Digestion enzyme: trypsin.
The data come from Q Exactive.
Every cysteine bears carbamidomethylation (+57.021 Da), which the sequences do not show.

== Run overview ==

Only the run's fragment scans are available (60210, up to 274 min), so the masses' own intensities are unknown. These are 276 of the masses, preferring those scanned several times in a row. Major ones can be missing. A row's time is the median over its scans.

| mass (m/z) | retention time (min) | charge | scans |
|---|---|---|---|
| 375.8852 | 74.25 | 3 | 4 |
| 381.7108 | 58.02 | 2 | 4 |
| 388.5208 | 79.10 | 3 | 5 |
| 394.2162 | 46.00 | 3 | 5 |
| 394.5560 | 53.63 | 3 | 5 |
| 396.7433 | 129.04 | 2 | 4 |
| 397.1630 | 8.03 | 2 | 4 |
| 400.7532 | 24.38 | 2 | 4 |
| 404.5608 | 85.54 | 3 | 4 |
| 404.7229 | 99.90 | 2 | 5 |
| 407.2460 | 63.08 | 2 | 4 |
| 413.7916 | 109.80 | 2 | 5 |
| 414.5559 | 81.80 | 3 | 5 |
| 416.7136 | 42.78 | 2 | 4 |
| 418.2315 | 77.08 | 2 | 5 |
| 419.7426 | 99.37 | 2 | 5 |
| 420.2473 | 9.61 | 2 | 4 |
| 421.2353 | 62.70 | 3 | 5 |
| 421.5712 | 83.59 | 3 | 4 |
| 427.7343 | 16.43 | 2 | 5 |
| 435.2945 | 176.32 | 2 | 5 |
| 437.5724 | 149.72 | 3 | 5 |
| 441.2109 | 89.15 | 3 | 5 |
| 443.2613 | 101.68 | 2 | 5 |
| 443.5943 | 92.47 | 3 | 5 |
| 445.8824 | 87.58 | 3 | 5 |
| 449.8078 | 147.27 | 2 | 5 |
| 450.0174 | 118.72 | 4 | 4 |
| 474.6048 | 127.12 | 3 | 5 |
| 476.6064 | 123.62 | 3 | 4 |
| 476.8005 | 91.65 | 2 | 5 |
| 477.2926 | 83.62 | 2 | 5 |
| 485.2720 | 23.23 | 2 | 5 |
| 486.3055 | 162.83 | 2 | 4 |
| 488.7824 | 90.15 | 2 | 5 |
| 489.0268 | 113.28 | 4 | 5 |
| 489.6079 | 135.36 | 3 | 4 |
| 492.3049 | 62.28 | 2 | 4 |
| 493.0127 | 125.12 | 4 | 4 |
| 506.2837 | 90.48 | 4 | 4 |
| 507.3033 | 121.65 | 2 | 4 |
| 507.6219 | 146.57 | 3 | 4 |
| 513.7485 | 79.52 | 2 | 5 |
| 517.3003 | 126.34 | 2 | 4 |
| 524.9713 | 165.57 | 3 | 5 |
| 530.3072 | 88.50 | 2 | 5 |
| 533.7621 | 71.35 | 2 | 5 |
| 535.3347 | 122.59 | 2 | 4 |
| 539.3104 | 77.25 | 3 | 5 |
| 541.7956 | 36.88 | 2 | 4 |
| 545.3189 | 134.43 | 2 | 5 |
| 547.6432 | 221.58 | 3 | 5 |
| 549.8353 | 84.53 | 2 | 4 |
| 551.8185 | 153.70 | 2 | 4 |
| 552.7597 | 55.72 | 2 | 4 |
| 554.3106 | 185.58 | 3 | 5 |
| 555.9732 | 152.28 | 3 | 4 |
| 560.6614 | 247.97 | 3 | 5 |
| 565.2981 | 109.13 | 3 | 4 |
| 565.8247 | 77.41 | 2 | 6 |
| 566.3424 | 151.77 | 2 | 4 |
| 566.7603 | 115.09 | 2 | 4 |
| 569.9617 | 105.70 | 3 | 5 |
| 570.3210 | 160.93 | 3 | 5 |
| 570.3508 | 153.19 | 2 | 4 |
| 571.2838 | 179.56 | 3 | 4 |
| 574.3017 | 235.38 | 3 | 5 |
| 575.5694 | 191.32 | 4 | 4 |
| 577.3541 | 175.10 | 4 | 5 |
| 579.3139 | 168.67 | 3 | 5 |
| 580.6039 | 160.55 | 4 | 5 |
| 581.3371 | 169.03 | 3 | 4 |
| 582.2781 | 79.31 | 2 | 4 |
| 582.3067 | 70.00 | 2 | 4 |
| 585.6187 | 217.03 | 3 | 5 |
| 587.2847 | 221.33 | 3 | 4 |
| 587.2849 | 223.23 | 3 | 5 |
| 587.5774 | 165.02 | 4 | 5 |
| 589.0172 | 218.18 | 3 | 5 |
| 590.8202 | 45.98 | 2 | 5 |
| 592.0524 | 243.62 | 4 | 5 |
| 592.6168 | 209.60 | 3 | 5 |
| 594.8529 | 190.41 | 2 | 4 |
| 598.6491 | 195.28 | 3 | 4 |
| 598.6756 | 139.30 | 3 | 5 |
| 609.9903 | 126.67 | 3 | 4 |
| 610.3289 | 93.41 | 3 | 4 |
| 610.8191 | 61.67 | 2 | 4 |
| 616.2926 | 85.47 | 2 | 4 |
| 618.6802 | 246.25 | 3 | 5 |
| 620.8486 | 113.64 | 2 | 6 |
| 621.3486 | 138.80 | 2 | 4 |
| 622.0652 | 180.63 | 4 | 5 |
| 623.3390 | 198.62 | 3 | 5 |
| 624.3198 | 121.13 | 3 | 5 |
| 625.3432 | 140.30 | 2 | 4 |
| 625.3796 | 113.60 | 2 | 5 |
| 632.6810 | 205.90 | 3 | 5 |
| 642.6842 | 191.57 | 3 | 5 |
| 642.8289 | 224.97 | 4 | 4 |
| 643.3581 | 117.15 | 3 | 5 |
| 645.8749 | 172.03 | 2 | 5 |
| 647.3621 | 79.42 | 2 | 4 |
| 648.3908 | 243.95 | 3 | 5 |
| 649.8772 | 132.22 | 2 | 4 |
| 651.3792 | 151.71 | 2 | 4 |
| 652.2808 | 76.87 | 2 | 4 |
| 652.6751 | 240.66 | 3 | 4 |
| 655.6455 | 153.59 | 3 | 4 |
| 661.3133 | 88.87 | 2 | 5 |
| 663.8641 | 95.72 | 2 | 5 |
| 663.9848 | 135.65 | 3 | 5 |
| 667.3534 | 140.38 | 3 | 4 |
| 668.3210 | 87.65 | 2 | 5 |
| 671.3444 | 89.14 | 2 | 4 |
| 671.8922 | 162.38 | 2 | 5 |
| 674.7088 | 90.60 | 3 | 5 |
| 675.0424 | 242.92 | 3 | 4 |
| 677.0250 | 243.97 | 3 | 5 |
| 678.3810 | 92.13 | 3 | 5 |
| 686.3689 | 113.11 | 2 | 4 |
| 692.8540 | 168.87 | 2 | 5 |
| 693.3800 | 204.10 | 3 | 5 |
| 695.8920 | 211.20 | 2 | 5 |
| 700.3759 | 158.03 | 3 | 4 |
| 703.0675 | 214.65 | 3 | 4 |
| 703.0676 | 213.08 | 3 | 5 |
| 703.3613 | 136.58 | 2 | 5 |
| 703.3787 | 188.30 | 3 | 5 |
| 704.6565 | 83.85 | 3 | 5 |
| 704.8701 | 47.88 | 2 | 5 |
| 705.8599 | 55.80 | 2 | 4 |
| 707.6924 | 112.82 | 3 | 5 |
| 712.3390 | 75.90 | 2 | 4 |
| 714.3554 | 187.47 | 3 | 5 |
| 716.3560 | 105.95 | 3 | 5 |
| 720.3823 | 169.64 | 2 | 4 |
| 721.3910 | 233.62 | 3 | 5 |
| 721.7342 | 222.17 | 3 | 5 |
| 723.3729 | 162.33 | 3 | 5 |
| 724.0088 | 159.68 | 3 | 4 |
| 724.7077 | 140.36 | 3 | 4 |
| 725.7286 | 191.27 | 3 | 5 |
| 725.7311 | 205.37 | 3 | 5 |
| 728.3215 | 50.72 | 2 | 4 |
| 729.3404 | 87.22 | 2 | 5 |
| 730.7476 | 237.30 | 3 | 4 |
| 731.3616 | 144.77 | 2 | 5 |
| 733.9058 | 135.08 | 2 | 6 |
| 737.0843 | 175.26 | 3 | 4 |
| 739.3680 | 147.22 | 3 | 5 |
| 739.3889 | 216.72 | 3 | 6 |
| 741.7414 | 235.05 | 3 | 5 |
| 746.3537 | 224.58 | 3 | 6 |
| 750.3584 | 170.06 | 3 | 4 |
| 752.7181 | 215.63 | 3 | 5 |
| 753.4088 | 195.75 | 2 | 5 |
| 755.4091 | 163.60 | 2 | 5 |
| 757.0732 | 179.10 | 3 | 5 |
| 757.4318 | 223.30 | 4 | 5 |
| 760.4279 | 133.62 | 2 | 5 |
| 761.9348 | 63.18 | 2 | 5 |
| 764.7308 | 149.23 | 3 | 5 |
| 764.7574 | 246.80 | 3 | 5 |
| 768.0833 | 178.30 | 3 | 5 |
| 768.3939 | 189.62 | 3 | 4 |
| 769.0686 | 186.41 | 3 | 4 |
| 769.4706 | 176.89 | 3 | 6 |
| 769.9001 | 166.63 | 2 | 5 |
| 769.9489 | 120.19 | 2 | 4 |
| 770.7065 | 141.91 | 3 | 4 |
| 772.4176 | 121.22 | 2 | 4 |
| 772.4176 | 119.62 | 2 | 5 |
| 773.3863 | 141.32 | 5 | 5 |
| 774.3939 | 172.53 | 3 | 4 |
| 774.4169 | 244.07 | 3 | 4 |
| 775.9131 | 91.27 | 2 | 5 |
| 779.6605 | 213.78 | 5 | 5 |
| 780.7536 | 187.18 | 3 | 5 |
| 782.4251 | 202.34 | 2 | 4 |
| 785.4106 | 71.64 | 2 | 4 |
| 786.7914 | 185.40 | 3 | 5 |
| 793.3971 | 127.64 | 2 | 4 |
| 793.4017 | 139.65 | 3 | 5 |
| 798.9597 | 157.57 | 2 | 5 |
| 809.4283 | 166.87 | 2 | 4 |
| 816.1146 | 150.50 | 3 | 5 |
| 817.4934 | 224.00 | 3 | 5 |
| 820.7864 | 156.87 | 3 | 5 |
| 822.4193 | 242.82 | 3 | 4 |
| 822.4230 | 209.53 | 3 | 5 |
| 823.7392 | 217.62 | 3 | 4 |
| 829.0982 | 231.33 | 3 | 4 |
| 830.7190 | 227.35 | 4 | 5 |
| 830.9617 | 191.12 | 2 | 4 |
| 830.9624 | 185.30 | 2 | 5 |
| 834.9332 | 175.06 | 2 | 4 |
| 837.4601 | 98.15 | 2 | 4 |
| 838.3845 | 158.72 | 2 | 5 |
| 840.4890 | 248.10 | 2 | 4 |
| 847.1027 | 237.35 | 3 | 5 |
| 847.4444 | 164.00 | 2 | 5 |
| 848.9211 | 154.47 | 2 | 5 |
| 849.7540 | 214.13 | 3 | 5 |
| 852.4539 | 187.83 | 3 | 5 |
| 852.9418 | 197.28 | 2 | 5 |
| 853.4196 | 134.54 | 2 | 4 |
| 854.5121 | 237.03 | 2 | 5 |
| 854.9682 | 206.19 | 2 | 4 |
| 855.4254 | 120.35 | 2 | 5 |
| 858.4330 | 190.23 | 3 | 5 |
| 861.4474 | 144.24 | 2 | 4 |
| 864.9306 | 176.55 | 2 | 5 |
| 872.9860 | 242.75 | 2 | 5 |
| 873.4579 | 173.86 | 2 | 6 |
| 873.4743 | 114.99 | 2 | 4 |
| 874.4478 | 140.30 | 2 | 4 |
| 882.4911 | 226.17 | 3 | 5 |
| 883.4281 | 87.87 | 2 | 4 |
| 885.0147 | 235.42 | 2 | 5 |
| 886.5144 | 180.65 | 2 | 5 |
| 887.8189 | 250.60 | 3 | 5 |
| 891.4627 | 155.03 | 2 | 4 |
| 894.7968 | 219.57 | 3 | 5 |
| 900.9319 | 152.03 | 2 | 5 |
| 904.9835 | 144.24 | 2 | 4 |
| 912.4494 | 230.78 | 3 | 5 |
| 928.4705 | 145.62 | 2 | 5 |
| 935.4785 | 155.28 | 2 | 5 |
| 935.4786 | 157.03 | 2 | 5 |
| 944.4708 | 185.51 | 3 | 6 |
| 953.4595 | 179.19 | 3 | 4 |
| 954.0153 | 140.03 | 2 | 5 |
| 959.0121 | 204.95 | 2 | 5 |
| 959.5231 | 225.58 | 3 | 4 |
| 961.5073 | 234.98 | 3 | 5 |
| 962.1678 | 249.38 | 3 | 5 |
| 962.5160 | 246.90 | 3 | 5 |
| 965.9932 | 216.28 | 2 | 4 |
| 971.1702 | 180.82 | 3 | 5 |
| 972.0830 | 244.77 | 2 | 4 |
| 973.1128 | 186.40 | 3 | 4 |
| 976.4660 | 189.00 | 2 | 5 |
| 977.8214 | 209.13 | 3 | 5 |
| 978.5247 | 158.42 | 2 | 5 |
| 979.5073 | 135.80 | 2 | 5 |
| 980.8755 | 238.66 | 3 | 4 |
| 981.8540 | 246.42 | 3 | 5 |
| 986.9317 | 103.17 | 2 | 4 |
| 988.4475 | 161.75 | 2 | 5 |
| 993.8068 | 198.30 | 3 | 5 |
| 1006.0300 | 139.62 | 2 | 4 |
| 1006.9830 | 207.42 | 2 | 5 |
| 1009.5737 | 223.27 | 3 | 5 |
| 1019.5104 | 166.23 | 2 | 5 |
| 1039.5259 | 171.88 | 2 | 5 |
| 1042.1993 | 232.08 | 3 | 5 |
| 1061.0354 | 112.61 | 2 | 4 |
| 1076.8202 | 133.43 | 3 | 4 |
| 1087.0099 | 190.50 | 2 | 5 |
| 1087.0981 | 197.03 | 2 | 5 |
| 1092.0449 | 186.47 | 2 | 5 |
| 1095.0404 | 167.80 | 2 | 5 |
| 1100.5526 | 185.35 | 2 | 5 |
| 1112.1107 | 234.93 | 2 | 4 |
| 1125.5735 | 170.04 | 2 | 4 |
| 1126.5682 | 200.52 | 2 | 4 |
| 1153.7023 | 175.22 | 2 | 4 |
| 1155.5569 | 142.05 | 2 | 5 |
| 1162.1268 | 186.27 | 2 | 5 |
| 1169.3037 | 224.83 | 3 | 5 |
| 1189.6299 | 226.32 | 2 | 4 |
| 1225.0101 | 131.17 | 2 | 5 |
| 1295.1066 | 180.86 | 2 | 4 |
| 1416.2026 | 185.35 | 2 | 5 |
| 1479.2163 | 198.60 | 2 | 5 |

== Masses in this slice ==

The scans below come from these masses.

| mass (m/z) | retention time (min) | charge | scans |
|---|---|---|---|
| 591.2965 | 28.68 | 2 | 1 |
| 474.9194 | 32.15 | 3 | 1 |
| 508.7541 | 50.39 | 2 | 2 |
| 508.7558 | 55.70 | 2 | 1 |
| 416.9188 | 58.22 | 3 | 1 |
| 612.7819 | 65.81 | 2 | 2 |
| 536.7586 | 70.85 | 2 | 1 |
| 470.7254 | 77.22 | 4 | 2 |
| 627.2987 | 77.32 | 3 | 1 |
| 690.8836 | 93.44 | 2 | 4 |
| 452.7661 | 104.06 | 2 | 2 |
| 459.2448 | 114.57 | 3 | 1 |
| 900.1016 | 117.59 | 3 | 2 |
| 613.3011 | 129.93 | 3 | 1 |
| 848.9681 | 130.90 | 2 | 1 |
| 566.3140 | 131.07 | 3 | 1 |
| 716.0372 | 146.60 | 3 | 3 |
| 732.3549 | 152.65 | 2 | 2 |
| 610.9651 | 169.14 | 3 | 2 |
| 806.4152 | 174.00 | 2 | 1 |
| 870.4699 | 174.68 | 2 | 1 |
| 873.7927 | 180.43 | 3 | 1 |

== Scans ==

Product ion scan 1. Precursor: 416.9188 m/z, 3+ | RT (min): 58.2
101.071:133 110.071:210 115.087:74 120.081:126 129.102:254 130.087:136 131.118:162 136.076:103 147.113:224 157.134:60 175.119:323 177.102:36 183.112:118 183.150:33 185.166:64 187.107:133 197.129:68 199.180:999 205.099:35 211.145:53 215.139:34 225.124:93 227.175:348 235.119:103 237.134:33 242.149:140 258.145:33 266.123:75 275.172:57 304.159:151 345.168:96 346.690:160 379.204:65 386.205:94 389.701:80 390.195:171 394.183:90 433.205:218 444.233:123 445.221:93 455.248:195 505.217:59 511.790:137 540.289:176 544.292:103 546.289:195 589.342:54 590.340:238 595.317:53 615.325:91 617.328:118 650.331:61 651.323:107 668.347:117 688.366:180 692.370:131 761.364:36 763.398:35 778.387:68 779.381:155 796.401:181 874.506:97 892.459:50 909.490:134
Peaks accounted for:
147.11	y1
275.17	y2
540.29	y4
668.35	y5
796.40	y6
909.49	y7
455.25	y7++
511.79	y8++
227.18	b2
129.10	y1-H2O
130.09	y1-NH3
258.15	y2-NH3
386.21	y3-NH3
651.32	y5-NH3
779.38	y6-NH3
390.20	y6-NH3++
892.46	y7-NH3
199.18	a2
242.15	int(LQ)
266.12	int(QH)
394.18	int(QQH)
101.07	Imm-Q
110.07	Imm-H
Plausible peptides:
- LLLLQQHQQK (very strong)

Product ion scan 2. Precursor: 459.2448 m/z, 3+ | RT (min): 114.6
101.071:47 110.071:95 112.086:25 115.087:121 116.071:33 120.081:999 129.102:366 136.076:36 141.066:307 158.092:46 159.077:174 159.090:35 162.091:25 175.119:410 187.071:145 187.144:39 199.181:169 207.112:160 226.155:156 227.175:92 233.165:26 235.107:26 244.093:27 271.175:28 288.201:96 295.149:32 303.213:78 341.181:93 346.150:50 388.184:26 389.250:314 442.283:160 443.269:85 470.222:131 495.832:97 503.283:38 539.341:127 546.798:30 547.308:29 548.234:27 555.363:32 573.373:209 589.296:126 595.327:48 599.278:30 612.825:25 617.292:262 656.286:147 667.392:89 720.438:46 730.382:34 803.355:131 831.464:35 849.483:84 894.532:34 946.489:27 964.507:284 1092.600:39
Peaks accounted for: -
Plausible peptides: no confident match

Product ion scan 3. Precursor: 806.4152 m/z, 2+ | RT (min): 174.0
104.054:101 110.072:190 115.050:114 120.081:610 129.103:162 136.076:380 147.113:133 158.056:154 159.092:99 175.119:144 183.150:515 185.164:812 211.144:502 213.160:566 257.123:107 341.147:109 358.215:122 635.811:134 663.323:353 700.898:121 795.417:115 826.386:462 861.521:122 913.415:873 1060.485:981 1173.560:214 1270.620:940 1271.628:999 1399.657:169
Peaks accounted for:
175.12	y1
663.32	y5
826.39	y6
913.42	y7
1060.49	y8
1173.56	y9
1270.62	y10
635.81	y10++
1399.66	y11
213.16	b2
185.16	a2
183.15	int(PL-CO)
211.14	int(PL)
358.22	int(PLF)
120.08	Imm-F
136.08	Imm-Y
159.09	Imm-W
1271.63	y10 iso1
Plausible peptides:
- VLEPLFSYWNSTR (very strong)

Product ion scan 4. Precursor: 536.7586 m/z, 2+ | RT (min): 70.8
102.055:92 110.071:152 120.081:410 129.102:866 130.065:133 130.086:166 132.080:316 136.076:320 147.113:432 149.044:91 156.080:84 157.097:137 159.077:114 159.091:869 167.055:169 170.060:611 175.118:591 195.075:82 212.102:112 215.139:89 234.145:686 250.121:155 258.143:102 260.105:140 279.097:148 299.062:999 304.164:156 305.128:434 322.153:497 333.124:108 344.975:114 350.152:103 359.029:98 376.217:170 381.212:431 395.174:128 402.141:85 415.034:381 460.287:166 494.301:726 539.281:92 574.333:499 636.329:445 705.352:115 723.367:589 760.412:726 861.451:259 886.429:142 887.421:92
Peaks accounted for:
147.11	y1
376.22	y3
539.28	y4
636.33	y5
723.37	y6
886.43	y7
350.15	b2
129.10	y1-H2O
130.09	y1-NH3
258.14	y2-NH3
705.35	y6-H2O
322.15	a2
136.08	Imm-Y
159.09	Imm-W
Plausible peptides:
- WYSPYTQK (very strong)

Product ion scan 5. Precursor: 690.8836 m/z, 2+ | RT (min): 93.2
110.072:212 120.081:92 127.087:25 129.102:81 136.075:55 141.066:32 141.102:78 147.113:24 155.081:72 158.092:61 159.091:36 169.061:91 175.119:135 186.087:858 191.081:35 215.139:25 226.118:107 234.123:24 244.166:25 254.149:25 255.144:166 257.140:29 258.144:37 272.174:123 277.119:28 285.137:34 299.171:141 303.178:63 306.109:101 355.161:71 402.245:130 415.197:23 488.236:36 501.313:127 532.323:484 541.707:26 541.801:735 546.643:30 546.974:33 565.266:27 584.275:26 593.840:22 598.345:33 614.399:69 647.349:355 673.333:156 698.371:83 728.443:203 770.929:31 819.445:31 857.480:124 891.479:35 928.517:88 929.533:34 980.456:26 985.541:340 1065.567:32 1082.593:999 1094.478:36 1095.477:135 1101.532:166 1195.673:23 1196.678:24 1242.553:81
Peaks accounted for:
175.12	y1
303.18	y2
402.25	y3
501.31	y4
614.40	y5
728.44	y6
857.48	y7
928.52	y8
985.54	y9
1082.59	y10
541.80	y10++
1195.67	y11
598.35	y11++
186.09	b2
299.17	b3
1065.57	y10-NH3
169.06	b2-NH3
158.09	a2
127.09	int(PG-CO)
155.08	int(PG)
226.12	int(PGA)
355.16	int(PGAE)
1196.68	y11 iso1
Plausible peptides:
- ANLPGAENLVVQR (very strong)

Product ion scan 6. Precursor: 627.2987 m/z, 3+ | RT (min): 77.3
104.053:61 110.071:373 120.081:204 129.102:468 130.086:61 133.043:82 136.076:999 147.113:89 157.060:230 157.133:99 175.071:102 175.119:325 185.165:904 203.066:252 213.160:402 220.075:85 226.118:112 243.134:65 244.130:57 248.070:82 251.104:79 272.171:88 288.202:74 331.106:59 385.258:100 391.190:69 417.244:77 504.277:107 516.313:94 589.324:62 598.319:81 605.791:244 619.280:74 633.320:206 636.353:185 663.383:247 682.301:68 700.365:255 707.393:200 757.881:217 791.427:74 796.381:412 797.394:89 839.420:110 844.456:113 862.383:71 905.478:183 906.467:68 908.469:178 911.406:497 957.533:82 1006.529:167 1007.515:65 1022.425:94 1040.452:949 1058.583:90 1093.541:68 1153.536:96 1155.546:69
Peaks accounted for:
175.12	y1
272.17	y2
385.26	y3
636.35	y5
707.39	y6
844.46	y7
957.53	y8
1058.58	y9
598.32	y10++
700.37	y12++
757.88	y13++
839.42	y14++
203.07	b2
589.32	y10-H2O++
175.07	a2
110.07	Imm-H
120.08	Imm-F
136.08	Imm-Y
Plausible peptides:
- SDYDFGHTLHANHLPR (very strong)

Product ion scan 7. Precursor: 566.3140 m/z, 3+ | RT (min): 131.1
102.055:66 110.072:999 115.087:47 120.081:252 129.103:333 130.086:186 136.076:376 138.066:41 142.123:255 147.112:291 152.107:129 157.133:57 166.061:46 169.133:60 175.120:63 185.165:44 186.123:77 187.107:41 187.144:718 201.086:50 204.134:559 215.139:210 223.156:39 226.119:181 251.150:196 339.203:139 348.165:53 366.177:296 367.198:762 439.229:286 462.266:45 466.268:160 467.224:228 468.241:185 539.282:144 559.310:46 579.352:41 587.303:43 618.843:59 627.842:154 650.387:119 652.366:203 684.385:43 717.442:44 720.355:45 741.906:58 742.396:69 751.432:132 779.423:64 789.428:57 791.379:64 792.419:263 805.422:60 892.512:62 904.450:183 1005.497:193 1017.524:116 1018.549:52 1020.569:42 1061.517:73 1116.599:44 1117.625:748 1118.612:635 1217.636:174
Peaks accounted for:
147.11	y1
204.13	y2
367.20	y3
466.27	y4
579.35	y5
650.39	y6
779.42	y7
892.51	y8
1020.57	y9
1117.63	y10
559.31	y10++
627.84	y11++
684.39	y12++
741.91	y13++
792.42	y14++
215.14	b2
805.42	b7
129.10	y1-H2O
130.09	y1-NH3
186.12	y2-H2O
187.11	y2-NH3
618.84	y11-H2O++
187.14	a2
201.09	int(EA)
223.16	int(LH-CO)
226.12	int(PQ)
251.15	int(LH)
339.20	int(PQI)
366.18	int(DLH)
467.22	int(TDLH)
539.28	int(PQIEA)
652.37	int(PQIEAL)
102.06	Imm-E
110.07	Imm-H
136.08	Imm-Y
Plausible peptides:
- LTDLHPQIEALVYGK (very strong)

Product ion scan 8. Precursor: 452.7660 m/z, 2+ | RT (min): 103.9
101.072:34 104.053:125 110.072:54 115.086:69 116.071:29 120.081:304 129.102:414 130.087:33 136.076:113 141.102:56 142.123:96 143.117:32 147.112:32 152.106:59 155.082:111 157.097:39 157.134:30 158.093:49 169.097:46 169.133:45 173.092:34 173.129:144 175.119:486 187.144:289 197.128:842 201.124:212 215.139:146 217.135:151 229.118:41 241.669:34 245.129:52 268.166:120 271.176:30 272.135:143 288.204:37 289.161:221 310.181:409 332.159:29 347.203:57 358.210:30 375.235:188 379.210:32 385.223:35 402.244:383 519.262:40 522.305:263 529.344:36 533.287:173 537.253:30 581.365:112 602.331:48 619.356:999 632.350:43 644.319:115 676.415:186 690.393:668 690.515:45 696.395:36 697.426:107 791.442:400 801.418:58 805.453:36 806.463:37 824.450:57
Peaks accounted for:
175.12	y1
288.20	y2
375.24	y3
522.31	y4
619.36	y5
310.18	y5++
690.39	y6
791.44	y7
215.14	b2
158.09	y1-NH3
271.18	y2-NH3
358.21	y3-NH3
602.33	y5-NH3
197.13	b2-H2O
268.17	b3-H2O
187.14	a2
141.10	int(AP-CO)
155.08	int(TA-H2O)
169.10	int(AP)
173.09	int(TA)
173.13	int(SL-CO)
201.12	int(SL)
217.14	int(PF-CO)
245.13	int(PF)
332.16	int(PFS)
120.08	Imm-F
Plausible peptides:
- LTAPFSLR (very strong)

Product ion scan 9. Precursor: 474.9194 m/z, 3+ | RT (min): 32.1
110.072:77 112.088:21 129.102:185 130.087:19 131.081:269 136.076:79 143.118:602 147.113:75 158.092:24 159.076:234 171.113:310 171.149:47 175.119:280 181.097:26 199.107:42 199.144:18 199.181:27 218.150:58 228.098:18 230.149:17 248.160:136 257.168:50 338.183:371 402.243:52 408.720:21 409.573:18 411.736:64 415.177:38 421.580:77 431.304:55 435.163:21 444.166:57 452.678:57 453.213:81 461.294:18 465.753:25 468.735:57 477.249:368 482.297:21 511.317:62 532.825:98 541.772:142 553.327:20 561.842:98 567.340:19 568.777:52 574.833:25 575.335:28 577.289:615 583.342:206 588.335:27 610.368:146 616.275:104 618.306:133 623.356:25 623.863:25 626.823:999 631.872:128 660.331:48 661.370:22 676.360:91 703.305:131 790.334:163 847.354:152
Peaks accounted for:
175.12	y1
402.24	y3
660.33	y5
408.72	y6++
477.25	y7++
541.77	y8++
577.29	y9++
626.82	y10++
676.36	y11++
171.11	b2
158.09	y1-NH3
468.74	y7-NH3++
568.78	y9-NH3++
618.31	y10-NH3++
143.12	a2
171.15	int(VV-CO)
199.14	int(VV)
110.07	Imm-H
112.09	Imm-R-NH3
Plausible peptides:
- AVVAEHREELNR (very strong)

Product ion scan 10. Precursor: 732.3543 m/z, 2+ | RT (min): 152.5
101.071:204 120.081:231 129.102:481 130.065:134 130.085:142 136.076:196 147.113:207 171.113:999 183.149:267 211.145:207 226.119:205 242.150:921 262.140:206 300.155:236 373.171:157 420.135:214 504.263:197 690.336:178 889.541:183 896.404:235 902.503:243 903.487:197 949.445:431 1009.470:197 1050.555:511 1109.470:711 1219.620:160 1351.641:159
Peaks accounted for:
147.11	y1
262.14	y2
504.26	y4
690.34	y5
949.45	y7
1109.47	y8
171.11	b2
242.15	b3
129.10	y1-H2O
130.09	y1-NH3
373.17	y3-H2O
420.14	int(CMQ)
101.07	Imm-Q
Plausible peptides:
- LGALCMQWLEDK (very strong)

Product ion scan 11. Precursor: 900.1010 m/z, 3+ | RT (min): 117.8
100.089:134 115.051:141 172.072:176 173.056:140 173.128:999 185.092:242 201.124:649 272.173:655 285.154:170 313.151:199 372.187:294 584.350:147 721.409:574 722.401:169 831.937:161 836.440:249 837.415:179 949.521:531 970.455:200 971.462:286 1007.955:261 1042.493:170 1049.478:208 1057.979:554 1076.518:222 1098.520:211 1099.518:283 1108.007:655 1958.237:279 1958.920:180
Peaks accounted for: -
Plausible peptides: no confident match

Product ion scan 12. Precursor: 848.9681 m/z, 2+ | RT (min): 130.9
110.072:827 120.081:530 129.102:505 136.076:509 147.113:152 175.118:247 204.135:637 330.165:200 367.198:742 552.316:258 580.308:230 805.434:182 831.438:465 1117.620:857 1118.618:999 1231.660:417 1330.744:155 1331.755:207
Same neutral mass as scan 7, at another charge and at about the same time. The peaks in common include that scan's b7, y1, y2, y3 and y10.
Peaks accounted for:
147.11	y1
204.14	y2
367.20	y3
1117.62	y10
330.17	b3
580.31	b5
805.43	b7
1231.66	b11
1330.74	b12
129.10	y1-H2O
552.32	a5
110.07	Imm-H
136.08	Imm-Y
1118.62	y10 iso1
1331.76	b12 iso1
Plausible peptides:
- LTDLHPQIEALVYGK (very strong)

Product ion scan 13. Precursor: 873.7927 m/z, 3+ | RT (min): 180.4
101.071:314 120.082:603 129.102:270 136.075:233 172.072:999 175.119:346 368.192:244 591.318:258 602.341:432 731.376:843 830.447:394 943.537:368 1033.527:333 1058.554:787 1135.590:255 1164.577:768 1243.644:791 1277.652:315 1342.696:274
Peaks accounted for:
175.12	y1
602.34	y4
731.38	y5
830.45	y6
943.54	y7
1058.55	y8
1243.64	y10
1342.70	y11
1033.53	b9
1164.58	b10
1277.65	b11
101.07	Imm-Q
Plausible peptides:
- LQVEHPVTEMIVGQDLVEWQIR (strong)

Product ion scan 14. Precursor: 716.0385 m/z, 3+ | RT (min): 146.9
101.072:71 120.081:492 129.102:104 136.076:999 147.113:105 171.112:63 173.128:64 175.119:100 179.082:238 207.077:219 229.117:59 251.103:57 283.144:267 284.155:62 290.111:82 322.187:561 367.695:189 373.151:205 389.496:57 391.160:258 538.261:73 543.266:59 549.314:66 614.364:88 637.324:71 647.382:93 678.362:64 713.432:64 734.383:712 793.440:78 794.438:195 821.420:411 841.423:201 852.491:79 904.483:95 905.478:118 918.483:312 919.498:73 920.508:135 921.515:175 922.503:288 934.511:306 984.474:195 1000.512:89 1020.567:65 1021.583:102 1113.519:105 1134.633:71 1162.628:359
Peaks accounted for:
175.12	y1
322.19	y2
538.26	y4
637.32	y5
734.38	y6
367.70	y6++
984.47	y8
1113.52	y9
918.48	y16++
821.42	b7
934.51	b8
1162.63	b10
283.14	a2
1134.63	a10
229.12	int(VE)
251.10	int(YS)
120.08	Imm-F
136.08	Imm-Y
Plausible peptides:
- FYSGRPIIVEYSPVTDFR (very strong)

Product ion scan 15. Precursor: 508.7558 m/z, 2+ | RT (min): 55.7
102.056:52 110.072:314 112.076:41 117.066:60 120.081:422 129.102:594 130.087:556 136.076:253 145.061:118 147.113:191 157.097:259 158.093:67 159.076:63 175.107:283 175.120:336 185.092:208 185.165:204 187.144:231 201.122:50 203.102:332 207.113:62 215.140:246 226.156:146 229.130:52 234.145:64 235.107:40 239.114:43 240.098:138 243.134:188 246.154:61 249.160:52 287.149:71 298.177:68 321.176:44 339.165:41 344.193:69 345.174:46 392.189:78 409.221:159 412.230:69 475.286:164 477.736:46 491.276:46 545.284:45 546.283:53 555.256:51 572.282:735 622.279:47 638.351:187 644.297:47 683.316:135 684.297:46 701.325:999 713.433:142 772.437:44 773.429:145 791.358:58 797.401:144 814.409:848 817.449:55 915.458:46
Peaks accounted for: -
Plausible peptides: none found

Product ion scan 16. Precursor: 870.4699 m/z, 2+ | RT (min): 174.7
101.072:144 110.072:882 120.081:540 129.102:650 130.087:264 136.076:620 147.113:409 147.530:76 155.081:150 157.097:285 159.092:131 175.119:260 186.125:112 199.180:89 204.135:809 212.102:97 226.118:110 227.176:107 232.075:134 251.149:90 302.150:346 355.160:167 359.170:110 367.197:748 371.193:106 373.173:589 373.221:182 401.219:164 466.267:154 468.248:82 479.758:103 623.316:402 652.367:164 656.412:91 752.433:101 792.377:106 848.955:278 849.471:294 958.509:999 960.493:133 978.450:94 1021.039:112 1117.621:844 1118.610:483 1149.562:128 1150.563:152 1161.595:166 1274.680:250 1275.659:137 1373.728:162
Relative to scan 12, this peptide measures about 43.00 Da heavier. Shared peaks include scan 12's y1, y2, y3 and y10. Moved by the same mass: scan 12's b3 to 373.17, b5 to 623.32, b11 to 1274.68, b12 to 1373.73.
Peaks accounted for:
147.11	y1
204.14	y2
367.20	y3
466.27	y4
1117.62	y10
157.10	b1
373.17	b3
623.32	b5
1161.60	b10
1274.68	b11
1373.73	b12
130.09	y1-NH3
186.13	y2-H2O
355.16	b3-H2O
468.25	b4-H2O
129.10	a1
226.12	int(PQ)
251.15	int(LH)
371.19	int(QIE)
652.37	int(PQIEAL)
101.07	Imm-Q
110.07	Imm-H
136.08	Imm-Y
Plausible peptides:
- [Carbamyl]-LTDLHPQIEALVYGK (strong)

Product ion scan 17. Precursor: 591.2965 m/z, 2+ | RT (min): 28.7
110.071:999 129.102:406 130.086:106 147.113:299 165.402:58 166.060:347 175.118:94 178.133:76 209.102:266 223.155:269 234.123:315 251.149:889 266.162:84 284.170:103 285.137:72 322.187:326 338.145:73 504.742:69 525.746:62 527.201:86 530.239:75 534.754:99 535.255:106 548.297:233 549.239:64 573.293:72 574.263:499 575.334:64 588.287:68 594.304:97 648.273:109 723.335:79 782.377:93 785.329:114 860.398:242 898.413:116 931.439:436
Peaks accounted for:
147.11	y1
284.17	y2
594.30	y4
723.34	y5
860.40	y6
931.44	y7
534.75	y8++
251.15	b2
322.19	b3
588.29	b5
898.41	b7
129.10	y1-H2O
130.09	y1-NH3
266.16	y2-H2O
525.75	y8-H2O++
223.16	a2
209.10	int(HA)
338.15	int(AHE)
110.07	Imm-H
535.26	y8++ iso1
Plausible peptides:
- LHAHEYFHK (very strong)

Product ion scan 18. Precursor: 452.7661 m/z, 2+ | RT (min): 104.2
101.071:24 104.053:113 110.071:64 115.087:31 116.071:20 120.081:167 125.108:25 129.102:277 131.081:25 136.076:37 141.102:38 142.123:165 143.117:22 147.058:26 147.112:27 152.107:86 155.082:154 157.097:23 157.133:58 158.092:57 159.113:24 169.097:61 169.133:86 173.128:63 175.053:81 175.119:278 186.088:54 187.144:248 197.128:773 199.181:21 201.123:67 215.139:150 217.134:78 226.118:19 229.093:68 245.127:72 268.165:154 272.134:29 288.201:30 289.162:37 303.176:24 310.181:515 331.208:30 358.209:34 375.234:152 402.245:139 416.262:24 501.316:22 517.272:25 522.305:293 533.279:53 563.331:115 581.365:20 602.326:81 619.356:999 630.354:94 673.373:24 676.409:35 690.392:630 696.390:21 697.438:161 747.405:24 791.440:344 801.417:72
The same precursor as scan 8 and at about the same time. Recurring here: scan 8's y1, y2, y3, y4, y5, y5++, y6 and y7.
Peaks accounted for:
175.12	y1
288.20	y2
375.23	y3
522.31	y4
619.36	y5
310.18	y5++
690.39	y6
791.44	y7
215.14	b2
158.09	y1-NH3
358.21	y3-NH3
602.33	y5-NH3
673.37	y6-NH3
197.13	b2-H2O
268.17	b3-H2O
187.14	a2
141.10	int(AP-CO)
169.10	int(AP)
173.13	int(SL-CO)
201.12	int(SL)
217.13	int(PF-CO)
245.13	int(PF)
120.08	Imm-F
Plausible peptides:
- LTAPFSLR (very strong)

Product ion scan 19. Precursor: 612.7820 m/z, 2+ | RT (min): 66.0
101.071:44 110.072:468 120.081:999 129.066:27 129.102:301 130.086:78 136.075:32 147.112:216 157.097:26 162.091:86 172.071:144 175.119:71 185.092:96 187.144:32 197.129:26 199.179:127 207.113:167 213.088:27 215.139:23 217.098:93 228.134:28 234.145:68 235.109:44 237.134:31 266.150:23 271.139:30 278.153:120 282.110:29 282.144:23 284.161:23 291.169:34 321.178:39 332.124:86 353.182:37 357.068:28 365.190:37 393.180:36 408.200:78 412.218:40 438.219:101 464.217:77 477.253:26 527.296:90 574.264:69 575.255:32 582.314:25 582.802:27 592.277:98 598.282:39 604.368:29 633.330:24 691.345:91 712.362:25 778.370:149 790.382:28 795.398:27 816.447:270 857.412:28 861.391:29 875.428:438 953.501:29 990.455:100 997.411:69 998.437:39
Peaks accounted for:
147.11	y1
278.15	y2
393.18	y3
464.22	y4
592.28	y5
691.35	y6
778.37	y7
875.43	y8
438.22	y8++
990.46	y9
235.11	b2
129.10	y1-H2O
130.09	y1-NH3
574.26	y5-H2O
575.26	y5-NH3
857.41	y8-H2O
217.10	b2-H2O
332.12	b3-H2O
207.11	a2
157.10	int(PS-CO)
185.09	int(PS)
213.09	int(DP)
228.13	int(VQ)
266.15	int(PSV-H2O)
284.16	int(PSV)
412.22	int(PSVQ)
598.28	int(PSVQAD)
101.07	Imm-Q
120.08	Imm-F
Plausible peptides:
- FSDPSVQADMK (very strong)

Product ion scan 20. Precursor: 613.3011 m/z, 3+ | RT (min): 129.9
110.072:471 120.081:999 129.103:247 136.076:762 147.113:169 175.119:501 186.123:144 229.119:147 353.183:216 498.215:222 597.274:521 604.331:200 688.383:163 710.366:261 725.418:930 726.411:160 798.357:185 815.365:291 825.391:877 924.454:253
Peaks accounted for:
175.12	y1
498.22	y3
597.27	y4
710.37	y5
825.39	y6
924.45	y7
815.37	b7
229.12	int(DI)
110.07	Imm-H
120.08	Imm-F
136.08	Imm-Y
Plausible peptides:
- QTFHSDVVVDIVCYR (weak)
- QTFHSDVVVDLVCYR (weak)

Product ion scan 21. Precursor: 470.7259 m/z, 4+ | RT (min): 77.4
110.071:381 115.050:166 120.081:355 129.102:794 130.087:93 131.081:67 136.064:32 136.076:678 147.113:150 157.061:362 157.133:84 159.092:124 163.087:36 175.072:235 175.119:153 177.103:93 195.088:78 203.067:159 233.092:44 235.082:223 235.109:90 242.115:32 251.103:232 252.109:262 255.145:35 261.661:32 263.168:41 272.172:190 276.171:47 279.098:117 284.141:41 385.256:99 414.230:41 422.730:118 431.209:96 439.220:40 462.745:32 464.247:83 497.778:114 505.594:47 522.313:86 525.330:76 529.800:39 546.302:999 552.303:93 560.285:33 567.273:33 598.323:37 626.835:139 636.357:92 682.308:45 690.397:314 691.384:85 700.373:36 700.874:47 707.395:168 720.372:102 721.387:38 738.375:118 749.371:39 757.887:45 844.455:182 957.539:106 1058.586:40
The same neutral mass as scan 6, in a different charge state and at about the same time. Recurring here: that scan's y5, y6, y7, y8, y9, y10++, y12++ and y13++.
Peaks accounted for:
175.12	y1
272.17	y2
385.26	y3
522.31	y4
261.66	y4++
636.36	y5
707.40	y6
844.46	y7
422.73	y7++
957.54	y8
1058.59	y9
529.80	y9++
598.32	y10++
626.84	y11++
700.37	y12++
757.89	y13++
505.59	y13+++
203.07	b2
255.15	y2-NH3
749.37	y13-NH3++
175.07	a2
110.07	Imm-H
120.08	Imm-F
136.08	Imm-Y
700.87	y12++ iso1
Plausible peptides:
- SDYDFGHTLHANHLPR (very strong)

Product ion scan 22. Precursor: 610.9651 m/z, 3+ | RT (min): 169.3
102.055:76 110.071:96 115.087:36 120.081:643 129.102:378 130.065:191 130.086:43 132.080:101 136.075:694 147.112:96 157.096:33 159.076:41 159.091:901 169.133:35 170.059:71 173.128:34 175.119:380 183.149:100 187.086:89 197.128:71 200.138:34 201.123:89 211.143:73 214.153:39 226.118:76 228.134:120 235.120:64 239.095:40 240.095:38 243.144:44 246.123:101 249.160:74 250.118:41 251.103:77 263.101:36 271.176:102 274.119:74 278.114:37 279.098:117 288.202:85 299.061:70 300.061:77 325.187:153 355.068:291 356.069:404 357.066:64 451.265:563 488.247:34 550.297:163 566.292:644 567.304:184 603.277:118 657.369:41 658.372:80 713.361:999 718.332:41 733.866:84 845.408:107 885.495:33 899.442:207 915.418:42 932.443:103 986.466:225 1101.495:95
Peaks accounted for:
175.12	y1
288.20	y2
451.27	y3
566.29	y4
713.36	y5
899.44	y6
986.47	y7
1101.50	y8
243.14	b2
845.41	b7
932.44	b8
271.18	y2-NH3
226.12	b2-NH3
550.30	b5-NH3
915.42	b8-NH3
183.15	int(PL-CO)
200.14	int(LN-CO)
211.14	int(PL)
228.13	int(LN)
246.12	int(SW-CO)
250.12	int(NY-CO)
251.10	int(YD-CO)
263.10	int(FD)
274.12	int(SW)
278.11	int(NY)
279.10	int(YD)
325.19	int(NPL)
488.25	int(PLNY)
603.28	int(PLNYD)
120.08	Imm-F
136.08	Imm-Y
159.09	Imm-W
Plausible peptides:
- KNPLNYDSWFDYIR (very strong)

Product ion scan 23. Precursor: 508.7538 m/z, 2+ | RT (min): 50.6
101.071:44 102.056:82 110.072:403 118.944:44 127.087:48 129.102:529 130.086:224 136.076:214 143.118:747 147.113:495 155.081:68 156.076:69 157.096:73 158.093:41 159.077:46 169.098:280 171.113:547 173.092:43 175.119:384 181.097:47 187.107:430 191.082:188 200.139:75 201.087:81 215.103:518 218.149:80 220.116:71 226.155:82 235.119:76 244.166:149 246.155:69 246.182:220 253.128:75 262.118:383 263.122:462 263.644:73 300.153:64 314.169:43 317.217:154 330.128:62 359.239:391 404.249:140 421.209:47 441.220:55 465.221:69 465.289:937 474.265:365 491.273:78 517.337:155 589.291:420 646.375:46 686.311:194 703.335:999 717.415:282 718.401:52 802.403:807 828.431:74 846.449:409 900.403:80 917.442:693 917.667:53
Peaks accounted for:
175.12	y1
246.16	y2
359.24	y3
474.27	y4
589.29	y5
703.34	y6
802.40	y7
215.10	b2
314.17	b3
158.09	y1-NH3
686.31	y6-NH3
900.40	y8-NH3
187.11	a2
300.15	int(DLA)
Plausible peptides:
- VDVNDDLAR (very strong)

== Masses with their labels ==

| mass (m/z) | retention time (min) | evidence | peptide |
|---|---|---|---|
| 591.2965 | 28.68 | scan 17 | LHAHEYFHK |
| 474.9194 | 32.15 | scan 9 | AVVAEHREELNR |
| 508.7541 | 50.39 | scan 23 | VDVNDDLAR |
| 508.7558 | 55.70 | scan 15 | unknown |
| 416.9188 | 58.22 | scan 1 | LLLLQQHQQK |
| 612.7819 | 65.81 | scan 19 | FSDPSVQADMK |
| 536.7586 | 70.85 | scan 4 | WYSPYTQK |
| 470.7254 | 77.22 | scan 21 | SDYDFGHTLHANHLPR |
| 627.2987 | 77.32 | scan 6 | SDYDFGHTLHANHLPR |
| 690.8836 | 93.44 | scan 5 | ANLPGAENLVVQR |
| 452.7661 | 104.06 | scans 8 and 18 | LTAPFSLR |
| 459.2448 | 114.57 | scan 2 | unknown |
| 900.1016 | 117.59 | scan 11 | unknown |
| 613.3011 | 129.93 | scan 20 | QTFHSDVVVDIVCYR (I or L uncertain) |
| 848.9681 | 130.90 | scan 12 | LTDLHPQIEALVYGK |
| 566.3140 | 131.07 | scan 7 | LTDLHPQIEALVYGK |
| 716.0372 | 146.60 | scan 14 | FYSGRPIIVEYSPVTDFR |
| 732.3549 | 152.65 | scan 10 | LGALCMQWLEDK |
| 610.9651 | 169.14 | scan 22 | KNPLNYDSWFDYIR |
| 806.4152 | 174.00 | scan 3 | VLEPLFSYWNSTR |
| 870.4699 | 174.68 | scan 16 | [Carbamyl]-LTDLHPQIEALVYGK |
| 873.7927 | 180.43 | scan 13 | LQVEHPVTEMIVGQDLVEWQIR |